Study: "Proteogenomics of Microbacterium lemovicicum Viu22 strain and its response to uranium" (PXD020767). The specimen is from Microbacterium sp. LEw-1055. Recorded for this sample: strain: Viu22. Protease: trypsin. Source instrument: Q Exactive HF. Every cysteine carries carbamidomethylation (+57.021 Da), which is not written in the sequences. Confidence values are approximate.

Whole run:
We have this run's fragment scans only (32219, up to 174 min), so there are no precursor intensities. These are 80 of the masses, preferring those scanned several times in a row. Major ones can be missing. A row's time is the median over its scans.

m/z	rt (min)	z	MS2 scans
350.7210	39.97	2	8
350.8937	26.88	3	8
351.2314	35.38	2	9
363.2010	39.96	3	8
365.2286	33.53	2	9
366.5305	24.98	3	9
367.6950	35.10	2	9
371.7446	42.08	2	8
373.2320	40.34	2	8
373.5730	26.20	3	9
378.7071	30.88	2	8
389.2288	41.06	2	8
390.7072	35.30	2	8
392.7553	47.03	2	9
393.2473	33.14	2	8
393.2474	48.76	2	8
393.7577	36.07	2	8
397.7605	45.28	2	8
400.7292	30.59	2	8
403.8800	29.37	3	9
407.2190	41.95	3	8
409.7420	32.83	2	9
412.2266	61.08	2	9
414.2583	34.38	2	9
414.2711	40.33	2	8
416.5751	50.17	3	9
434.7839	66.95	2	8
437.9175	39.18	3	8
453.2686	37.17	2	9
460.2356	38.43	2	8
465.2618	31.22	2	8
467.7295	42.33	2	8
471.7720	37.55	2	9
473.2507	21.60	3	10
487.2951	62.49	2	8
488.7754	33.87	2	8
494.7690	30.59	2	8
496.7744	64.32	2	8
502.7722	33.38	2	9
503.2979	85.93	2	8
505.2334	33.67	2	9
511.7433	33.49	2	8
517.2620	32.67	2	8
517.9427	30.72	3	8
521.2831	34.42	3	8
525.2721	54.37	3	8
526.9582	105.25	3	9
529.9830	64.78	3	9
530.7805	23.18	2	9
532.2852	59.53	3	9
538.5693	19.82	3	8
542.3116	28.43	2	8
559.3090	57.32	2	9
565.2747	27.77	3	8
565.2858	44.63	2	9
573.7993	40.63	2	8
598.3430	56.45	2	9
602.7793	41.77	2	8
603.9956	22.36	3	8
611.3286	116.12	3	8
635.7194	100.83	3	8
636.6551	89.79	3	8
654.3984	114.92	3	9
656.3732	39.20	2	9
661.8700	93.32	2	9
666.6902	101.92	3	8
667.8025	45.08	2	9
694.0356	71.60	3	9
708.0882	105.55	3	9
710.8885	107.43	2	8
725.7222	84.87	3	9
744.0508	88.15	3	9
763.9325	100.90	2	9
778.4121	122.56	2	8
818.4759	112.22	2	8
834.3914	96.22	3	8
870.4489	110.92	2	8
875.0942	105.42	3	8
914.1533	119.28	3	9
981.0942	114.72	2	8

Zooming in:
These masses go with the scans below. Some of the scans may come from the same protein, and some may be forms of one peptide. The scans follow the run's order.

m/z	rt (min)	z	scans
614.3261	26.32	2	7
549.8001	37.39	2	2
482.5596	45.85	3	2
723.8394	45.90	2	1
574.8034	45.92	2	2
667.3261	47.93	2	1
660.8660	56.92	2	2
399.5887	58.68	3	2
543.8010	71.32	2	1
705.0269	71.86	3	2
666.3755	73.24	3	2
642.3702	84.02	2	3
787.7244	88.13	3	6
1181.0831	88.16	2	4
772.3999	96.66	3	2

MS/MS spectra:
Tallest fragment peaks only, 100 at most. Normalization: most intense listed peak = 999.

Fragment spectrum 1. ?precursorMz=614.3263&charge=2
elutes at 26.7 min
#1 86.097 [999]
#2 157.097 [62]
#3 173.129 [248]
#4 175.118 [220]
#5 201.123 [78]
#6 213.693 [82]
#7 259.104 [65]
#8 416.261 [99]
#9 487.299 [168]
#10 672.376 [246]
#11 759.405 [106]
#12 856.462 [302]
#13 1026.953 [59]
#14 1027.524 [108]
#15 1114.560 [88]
Proposed sequence: ISGGGPSGQAGALR, probability 0.99
Protein: Small ribosomal subunit protein uS9 (rpsI, A0A147EV43, Microbacterium testaceum)
Interpreted peaks: y(1) 175.118 | y(4) 416.261 | y(5) 487.299 | y(7) 672.376 | y(8) 759.405 | y(9) 856.462 | y(12) 1027.524 | y(13) 1114.560 | b(2) 201.123 | a(2) 173.129 | internal-SGGG 259.104 | imm(L/I) 86.097

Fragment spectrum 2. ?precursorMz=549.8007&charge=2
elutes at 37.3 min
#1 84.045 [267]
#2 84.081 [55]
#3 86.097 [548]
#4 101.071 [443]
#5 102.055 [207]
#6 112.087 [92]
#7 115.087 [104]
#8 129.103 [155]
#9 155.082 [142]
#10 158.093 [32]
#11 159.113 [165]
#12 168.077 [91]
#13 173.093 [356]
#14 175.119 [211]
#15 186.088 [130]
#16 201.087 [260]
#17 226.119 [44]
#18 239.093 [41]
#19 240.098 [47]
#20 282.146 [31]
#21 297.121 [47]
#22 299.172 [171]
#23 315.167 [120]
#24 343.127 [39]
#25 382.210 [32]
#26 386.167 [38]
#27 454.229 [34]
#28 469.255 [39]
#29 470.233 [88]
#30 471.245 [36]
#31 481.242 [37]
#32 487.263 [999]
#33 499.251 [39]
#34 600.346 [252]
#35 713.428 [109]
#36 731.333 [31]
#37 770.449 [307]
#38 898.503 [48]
Proposed sequence: AEQGLIPAGSR, probability 0.99
Interpreted peaks: y(1) 175.119 | y(5) 487.263 | y(6) 600.346 | y(7) 713.428 | y(8) 770.449 | y(9) 898.503 | b(2) 201.087 | b(4) 386.167 | b(5) 499.251 | y(1)-NH3 158.093 | y(5)-H2O 469.255 | y(5)-NH3 470.233 | b(5)-H2O 481.242 | a(2) 173.093 | internal-QG 186.088 | internal-PAG 226.119 | internal-QGL 299.172 | imm(E-H2O) 84.045 | imm(L/I) 86.097 | imm(Q) 101.071 | imm(E) 102.055 | imm(R-NH3) 112.087

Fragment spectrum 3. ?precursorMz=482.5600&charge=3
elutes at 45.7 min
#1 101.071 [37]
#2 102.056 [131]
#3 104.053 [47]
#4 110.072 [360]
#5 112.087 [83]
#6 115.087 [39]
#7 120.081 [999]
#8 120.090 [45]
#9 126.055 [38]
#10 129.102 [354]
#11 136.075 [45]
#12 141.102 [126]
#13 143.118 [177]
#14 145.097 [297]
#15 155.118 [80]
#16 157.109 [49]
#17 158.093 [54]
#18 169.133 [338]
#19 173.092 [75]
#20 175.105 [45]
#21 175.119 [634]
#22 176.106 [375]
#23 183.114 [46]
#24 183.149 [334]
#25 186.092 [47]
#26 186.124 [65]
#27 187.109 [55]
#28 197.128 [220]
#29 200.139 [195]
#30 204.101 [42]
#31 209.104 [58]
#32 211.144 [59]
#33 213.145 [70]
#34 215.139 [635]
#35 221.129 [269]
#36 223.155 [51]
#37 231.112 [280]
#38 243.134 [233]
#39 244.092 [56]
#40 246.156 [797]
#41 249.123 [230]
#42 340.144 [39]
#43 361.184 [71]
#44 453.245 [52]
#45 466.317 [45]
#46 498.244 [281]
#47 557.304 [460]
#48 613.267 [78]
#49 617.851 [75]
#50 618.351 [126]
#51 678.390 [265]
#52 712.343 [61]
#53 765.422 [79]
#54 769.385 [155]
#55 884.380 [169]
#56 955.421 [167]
Proposed sequence: LEFTAGDVDHDAR, probability 0.99
Interpreted peaks: y(1) 175.119 | y(2) 246.156 | y(3) 361.184 | y(4) 498.244 | y(5) 613.267 | y(6) 712.343 | y(8) 884.380 | y(9) 955.421 | b(2) 243.134 | y(1)-H2O 157.109 | y(1)-NH3 158.093 | a(2) 215.139 | internal-TA-CO 145.097 | internal-TA 173.092 | internal-FT-CO 221.129 | internal-FT-H2O 231.112 | internal-AGD 244.092 | internal-FT 249.123 | imm(E) 102.056 | imm(H) 110.072 | imm(R-NH3) 112.087 | imm(F) 120.081

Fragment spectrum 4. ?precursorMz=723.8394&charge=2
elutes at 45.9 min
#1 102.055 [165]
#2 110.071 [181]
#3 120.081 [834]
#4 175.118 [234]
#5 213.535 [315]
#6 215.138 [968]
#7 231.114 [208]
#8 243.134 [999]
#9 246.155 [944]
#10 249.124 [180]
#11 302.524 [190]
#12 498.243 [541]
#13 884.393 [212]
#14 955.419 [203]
Proposed sequence: LEFTAGDVDHDAR as its M+1 isotope, probability 0.99
Interpreted peaks: y(1) 175.118 | y(2) 246.155 | y(4) 498.243 | y(8) 884.393 | y(9) 955.419 | b(2) 243.134 | a(2) 215.138 | internal-FT-H2O 231.114 | internal-FT 249.124 | imm(E) 102.055 | imm(H) 110.071 | imm(F) 120.081

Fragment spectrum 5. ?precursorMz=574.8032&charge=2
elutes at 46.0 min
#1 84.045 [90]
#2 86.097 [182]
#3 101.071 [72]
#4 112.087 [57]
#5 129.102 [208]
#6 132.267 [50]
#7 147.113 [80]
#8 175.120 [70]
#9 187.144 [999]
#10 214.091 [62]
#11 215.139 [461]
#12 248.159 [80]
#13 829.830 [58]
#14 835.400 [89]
Proposed sequence: TLVGAAAMADTK, probability 0.90
Interpreted peaks: y(1) 147.113 | y(2) 248.159 | y(9) 835.400 | b(2) 215.139 | y(1)-H2O 129.102 | a(2) 187.144 | imm(L/I) 86.097

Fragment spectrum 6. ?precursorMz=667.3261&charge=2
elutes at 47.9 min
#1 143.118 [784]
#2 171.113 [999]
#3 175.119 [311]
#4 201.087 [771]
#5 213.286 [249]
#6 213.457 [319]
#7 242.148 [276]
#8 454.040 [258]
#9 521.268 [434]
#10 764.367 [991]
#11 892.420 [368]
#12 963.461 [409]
Proposed sequence: GLAEAQGWSATSR, probability 0.99
Interpreted peaks: y(1) 175.119 | y(5) 521.268 | y(7) 764.367 | y(8) 892.420 | y(9) 963.461 | b(2) 171.113 | b(3) 242.148 | a(2) 143.118 | internal-AE 201.087

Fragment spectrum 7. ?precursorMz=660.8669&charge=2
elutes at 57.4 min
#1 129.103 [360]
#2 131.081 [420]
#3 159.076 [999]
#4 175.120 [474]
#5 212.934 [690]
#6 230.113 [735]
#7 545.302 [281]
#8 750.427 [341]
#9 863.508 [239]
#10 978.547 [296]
Proposed sequence: SAALDLGKYNIR, probability 0.99
Interpreted peaks: y(1) 175.120 | y(6) 750.427 | y(7) 863.508 | y(8) 978.547 | b(2) 159.076 | b(3) 230.113 | a(2) 131.081

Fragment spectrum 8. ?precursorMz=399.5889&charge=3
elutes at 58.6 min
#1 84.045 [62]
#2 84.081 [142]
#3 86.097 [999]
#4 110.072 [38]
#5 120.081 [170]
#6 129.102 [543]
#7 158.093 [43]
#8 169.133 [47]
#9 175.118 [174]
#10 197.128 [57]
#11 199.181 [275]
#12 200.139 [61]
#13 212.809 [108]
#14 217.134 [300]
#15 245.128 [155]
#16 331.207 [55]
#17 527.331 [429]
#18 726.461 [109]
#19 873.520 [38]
Proposed sequence: LLPFAKPVVGR, probability 0.99
Interpreted peaks: y(1) 175.118 | y(3) 331.207 | y(5) 527.331 | y(7) 726.461 | y(8) 873.520 | y(1)-NH3 158.093 | a(2) 199.181 | internal-PV-CO 169.133 | internal-PV 197.128 | internal-AK 200.139 | internal-PF-CO 217.134 | internal-PF 245.128 | imm(K-NH3) 84.081 | imm(L/I) 86.097 | imm(F) 120.081

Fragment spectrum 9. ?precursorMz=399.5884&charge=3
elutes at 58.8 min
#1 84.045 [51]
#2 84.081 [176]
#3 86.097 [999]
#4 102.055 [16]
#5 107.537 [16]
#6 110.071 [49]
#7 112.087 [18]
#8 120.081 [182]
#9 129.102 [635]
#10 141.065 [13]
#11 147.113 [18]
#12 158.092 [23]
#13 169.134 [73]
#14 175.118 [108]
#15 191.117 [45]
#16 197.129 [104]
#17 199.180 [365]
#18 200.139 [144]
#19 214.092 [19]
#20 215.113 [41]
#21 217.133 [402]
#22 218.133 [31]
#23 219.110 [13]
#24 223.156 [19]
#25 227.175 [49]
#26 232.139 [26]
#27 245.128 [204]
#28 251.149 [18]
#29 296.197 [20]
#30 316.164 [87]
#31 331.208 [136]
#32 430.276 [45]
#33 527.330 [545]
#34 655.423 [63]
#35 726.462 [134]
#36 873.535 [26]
Same precursor as scan 8 and at about the same time. The peaks in common include scan 8's y(1), y(3), y(5), y(7) and y(8).
Proposed sequence: LLPFAKPVVGR, probability 0.99
Interpreted peaks: y(1) 175.118 | y(2) 232.139 | y(3) 331.208 | y(4) 430.276 | y(5) 527.330 | y(6) 655.423 | y(7) 726.462 | y(8) 873.535 | b(2) 227.175 | y(1)-NH3 158.092 | y(2)-NH3 215.113 | a(2) 199.180 | internal-PV-CO 169.134 | internal-FA-CO 191.117 | internal-PV 197.129 | internal-AK 200.139 | internal-PF-CO 217.133 | internal-FA 219.110 | internal-PF 245.128 | internal-PVV 296.197 | internal-PFA 316.164 | imm(K-NH3) 84.081 | imm(L/I) 86.097 | imm(R-NH3) 112.087 | imm(F) 120.081

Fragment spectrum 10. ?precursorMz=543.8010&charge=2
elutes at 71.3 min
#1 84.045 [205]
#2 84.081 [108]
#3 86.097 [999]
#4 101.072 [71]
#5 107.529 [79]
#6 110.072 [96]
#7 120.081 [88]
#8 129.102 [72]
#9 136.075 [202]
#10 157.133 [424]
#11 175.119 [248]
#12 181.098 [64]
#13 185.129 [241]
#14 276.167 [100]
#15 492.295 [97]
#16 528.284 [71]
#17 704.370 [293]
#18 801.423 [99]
Proposed sequence: ALTPPDVFAR, probability 0.98
Interpreted peaks: y(1) 175.119 | y(4) 492.295 | y(6) 704.370 | y(7) 801.423 | b(2) 185.129 | a(2) 157.133 | imm(L/I) 86.097 | imm(F) 120.081

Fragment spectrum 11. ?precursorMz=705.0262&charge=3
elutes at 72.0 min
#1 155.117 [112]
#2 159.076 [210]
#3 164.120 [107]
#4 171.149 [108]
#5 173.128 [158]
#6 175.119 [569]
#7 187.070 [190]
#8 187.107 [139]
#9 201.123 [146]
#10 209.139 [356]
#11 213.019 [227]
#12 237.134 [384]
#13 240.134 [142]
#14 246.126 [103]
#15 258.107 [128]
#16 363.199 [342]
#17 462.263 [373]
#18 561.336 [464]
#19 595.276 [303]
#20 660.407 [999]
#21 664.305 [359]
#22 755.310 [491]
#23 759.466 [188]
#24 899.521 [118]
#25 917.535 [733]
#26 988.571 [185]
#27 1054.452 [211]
Proposed sequence: HVETQCLADAAGTVVVVSTR, probability 0.99
Interpreted peaks: y(1) 175.119 | y(3) 363.199 | y(4) 462.263 | y(5) 561.336 | y(6) 660.407 | y(7) 759.466 | y(9) 917.535 | y(10) 988.571 | b(2) 237.134 | b(5) 595.276 | b(6) 755.310 | b(9) 1054.452 | y(9)-H2O 899.521 | a(2) 209.139 | internal-GT 159.076 | internal-TV-CO 173.128 | internal-AD 187.070 | internal-VS 187.107 | internal-TV 201.123 | internal-ADA 258.107

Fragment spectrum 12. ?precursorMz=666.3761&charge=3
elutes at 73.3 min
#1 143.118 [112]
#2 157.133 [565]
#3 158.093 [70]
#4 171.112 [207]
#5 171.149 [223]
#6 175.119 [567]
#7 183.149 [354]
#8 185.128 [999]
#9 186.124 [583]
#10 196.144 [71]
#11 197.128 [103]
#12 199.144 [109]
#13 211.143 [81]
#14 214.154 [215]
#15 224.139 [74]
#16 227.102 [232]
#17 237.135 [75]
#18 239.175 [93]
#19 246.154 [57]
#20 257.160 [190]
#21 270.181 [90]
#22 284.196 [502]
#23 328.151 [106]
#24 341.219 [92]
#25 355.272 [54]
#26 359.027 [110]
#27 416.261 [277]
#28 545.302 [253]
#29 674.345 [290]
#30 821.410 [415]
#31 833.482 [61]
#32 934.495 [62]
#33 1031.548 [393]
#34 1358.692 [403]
Proposed sequence: LAVVAGKPETPIFEEAVAR, probability 0.99
Interpreted peaks: y(1) 175.119 | y(2) 246.154 | y(4) 416.261 | y(5) 545.302 | y(6) 674.345 | y(7) 821.410 | y(8) 934.495 | y(9) 1031.548 | y(12) 1358.692 | b(2) 185.128 | b(3) 284.196 | y(1)-NH3 158.093 | a(2) 157.133 | internal-AV-CO 143.118 | internal-AV 171.112 | internal-VV-CO 171.149 | internal-PI-CO 183.149 | internal-GK 186.124 | internal-VV 199.144 | internal-PI 211.143 | internal-PE 227.102 | internal-AGK 257.160 | internal-AVV 270.181 | internal-PET 328.151 | internal-AVVA 341.219

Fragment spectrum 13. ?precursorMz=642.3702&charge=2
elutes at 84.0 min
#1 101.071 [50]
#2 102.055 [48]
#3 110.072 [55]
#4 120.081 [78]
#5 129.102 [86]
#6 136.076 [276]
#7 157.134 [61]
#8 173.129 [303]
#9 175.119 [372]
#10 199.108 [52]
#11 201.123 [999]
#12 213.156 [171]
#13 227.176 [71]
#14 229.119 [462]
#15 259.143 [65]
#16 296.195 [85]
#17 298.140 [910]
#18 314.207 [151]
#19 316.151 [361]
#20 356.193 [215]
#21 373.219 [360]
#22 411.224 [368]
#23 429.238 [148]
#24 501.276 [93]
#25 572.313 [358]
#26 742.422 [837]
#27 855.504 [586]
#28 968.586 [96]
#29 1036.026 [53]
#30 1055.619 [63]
Proposed sequence: DLSLLVAAQPTR, probability 0.99
Interpreted peaks: y(1) 175.119 | y(3) 373.219 | y(4) 501.276 | y(5) 572.313 | y(7) 742.422 | y(8) 855.504 | y(9) 968.586 | y(10) 1055.619 | b(2) 229.119 | b(3) 316.151 | b(4) 429.238 | y(2)-NH3 259.143 | y(3)-NH3 356.193 | b(3)-H2O 298.140 | b(4)-H2O 411.224 | a(2) 201.123 | internal-PT 199.108 | internal-LL 227.176 | internal-LSL-H2O 296.195 | internal-LSL 314.207 | imm(Q) 101.071

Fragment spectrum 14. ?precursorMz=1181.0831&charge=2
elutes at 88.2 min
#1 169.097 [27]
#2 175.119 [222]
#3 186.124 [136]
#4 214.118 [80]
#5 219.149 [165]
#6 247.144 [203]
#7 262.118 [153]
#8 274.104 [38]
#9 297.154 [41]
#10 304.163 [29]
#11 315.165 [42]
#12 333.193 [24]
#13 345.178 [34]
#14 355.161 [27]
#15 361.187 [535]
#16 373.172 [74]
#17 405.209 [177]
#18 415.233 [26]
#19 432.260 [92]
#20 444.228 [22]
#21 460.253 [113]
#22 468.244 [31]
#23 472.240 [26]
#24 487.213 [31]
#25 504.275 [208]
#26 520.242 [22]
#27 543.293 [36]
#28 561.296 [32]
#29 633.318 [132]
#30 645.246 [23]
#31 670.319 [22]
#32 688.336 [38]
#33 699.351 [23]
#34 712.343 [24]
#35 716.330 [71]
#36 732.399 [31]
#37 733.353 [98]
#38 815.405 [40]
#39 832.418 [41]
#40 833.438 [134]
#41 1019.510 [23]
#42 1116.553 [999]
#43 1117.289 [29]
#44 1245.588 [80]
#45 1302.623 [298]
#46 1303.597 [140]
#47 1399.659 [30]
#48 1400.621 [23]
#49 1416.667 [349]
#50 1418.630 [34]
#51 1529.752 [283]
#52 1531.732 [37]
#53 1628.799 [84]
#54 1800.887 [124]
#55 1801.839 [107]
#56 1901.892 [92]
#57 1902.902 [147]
Proposed sequence: VFNVTGDVLNGEPGETVEVTER, probability 0.99
Interpreted peaks: y(1) 175.119 | y(2) 304.163 | y(3) 405.209 | y(4) 504.275 | y(5) 633.318 | y(6) 732.399 | y(7) 833.438 | y(9) 1019.510 | y(12) 1302.623 | y(13) 1416.667 | y(14) 1529.752 | y(15) 1628.799 | y(17) 1800.887 | y(18) 1901.892 | b(2) 247.144 | b(3) 361.187 | b(4) 460.253 | b(5) 561.296 | b(7) 733.353 | b(8) 832.418 | b(11) 1116.553 | b(12) 1245.588 | b(14) 1399.659 | b(5)-H2O 543.293 | b(7)-NH3 716.330 | b(8)-NH3 815.405 | a(2) 219.149 | a(3) 333.193 | a(4) 432.260 | internal-NV-CO 186.124 | internal-NV 214.118 | internal-FN 262.118 | internal-TGD 274.104 | internal-NVT-H2O 297.154 | internal-NVT 315.165 | internal-VTGD 373.172 | y(18) M+1 1902.902

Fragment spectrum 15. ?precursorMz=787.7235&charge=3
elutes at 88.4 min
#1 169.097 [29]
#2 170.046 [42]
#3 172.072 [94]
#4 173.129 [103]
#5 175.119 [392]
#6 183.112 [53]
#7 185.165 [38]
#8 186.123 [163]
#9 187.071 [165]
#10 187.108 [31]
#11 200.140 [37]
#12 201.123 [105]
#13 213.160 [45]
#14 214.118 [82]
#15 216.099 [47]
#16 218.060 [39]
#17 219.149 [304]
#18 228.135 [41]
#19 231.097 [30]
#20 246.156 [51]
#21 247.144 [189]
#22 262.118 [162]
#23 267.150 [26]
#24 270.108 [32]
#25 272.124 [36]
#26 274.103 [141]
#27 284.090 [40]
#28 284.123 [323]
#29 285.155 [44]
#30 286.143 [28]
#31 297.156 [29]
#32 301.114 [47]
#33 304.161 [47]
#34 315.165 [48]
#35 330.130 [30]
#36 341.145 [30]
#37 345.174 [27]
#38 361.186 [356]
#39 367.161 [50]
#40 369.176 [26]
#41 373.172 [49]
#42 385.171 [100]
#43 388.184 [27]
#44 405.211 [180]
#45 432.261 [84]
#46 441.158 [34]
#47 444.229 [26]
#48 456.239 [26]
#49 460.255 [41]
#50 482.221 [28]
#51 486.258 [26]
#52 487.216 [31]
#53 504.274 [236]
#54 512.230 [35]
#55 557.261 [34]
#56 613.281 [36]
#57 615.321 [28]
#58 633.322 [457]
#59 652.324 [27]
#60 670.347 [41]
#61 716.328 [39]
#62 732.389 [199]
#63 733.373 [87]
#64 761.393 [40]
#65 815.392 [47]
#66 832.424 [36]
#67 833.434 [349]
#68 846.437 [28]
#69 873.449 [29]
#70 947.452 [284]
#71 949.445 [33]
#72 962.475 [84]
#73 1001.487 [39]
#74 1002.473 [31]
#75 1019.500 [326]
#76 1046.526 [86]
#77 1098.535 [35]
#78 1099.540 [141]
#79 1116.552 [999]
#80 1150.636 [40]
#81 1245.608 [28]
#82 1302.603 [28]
The same neutral mass as scan 14, at another charge and at about the same time. The peaks in common include that scan's y(2), y(3), y(4), y(5), y(6), y(7), y(9) and y(12).
Proposed sequence: VFNVTGDVLNGEPGETVEVTER, probability 0.99
Interpreted peaks: y(1) 175.119 | y(2) 304.161 | y(3) 405.211 | y(4) 504.274 | y(5) 633.322 | y(6) 732.389 | y(7) 833.434 | y(8) 962.475 | y(9) 1019.500 | y(12) 1302.603 | b(2) 247.144 | b(3) 361.186 | b(4) 460.255 | b(8) 832.424 | b(11) 1116.552 | b(12) 1245.608 | y(3)-NH3 388.184 | y(9)-H2O 1001.487 | y(9)-NH3 1002.473 | y(10)-H2O 1098.535 | b(7)-NH3 716.328 | b(8)-NH3 815.392 | b(11)-NH3 1099.540 | a(2) 219.149 | a(4) 432.261 | internal-NG 172.072 | internal-VT-CO 173.129 | internal-VT-H2O 183.112 | internal-VL-CO 185.165 | internal-NV-CO 186.123 | internal-GE 187.071 | internal-LN-CO 200.140 | internal-VT 201.123 | internal-VL 213.160 | internal-NV 214.118 | internal-LN 228.135 | internal-ET 231.097 | internal-FN 262.118 | internal-GDV 272.124 | internal-TGD 274.103 | internal-GEP 284.123 | internal-LNG 285.155 | internal-NVT-H2O 297.156 | internal-NGE 301.114 | internal-NVT 315.165 | internal-GEPG 341.145 | internal-VTGD 373.172 | internal-PGET 385.171 | internal-PGETVE 613.281

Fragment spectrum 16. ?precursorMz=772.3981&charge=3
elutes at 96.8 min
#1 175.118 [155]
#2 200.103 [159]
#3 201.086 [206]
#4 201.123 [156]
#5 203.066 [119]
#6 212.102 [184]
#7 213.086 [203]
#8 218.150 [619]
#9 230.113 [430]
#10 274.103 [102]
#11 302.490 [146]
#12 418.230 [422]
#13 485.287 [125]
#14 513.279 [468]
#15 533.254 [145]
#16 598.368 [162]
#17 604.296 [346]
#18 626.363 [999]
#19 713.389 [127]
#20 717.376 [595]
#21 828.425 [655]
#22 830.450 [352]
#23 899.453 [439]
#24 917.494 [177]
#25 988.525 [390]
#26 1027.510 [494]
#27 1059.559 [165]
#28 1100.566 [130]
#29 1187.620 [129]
Proposed sequence: RDQLISDAQTQAASILADAEAK, probability 0.99
Interpreted peaks: y(2) 218.150 | y(4) 418.230 | y(5) 533.254 | y(6) 604.296 | y(7) 717.376 | y(8) 830.450 | y(9) 917.494 | y(10) 988.525 | y(11) 1059.559 | y(12) 1187.620 | b(4) 513.279 | b(5) 626.363 | b(6) 713.389 | b(7) 828.425 | b(8) 899.453 | b(9) 1027.510 | y(2)-NH3 201.123 | a(5) 598.368 | internal-AQ 200.103 | internal-AE 201.086 | internal-SD 203.066 | internal-QT-H2O 212.102 | internal-QT 230.113 | internal-SDA 274.103

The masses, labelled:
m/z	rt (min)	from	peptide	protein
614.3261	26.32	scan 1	ISGGGPSGQAGALR	rpsI
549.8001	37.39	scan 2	AEQGLIPAGSR	-
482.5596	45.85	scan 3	LEFTAGDVDHDAR	-
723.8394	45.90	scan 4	LEFTAGDVDHDAR as its M+1 isotope	-
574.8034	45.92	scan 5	TLVGAAAMADTK	-
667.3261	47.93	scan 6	GLAEAQGWSATSR	-
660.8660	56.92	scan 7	SAALDLGKYNIR	-
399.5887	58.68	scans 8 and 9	LLPFAKPVVGR	-
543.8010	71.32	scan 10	ALTPPDVFAR	-
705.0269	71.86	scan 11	HVETQCLADAAGTVVVVSTR	-
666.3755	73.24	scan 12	LAVVAGKPETPIFEEAVAR	-
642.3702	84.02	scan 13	DLSLLVAAQPTR	-
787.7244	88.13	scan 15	VFNVTGDVLNGEPGETVEVTER	-
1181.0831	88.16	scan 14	VFNVTGDVLNGEPGETVEVTER	-
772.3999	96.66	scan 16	RDQLISDAQTQAASILADAEAK	-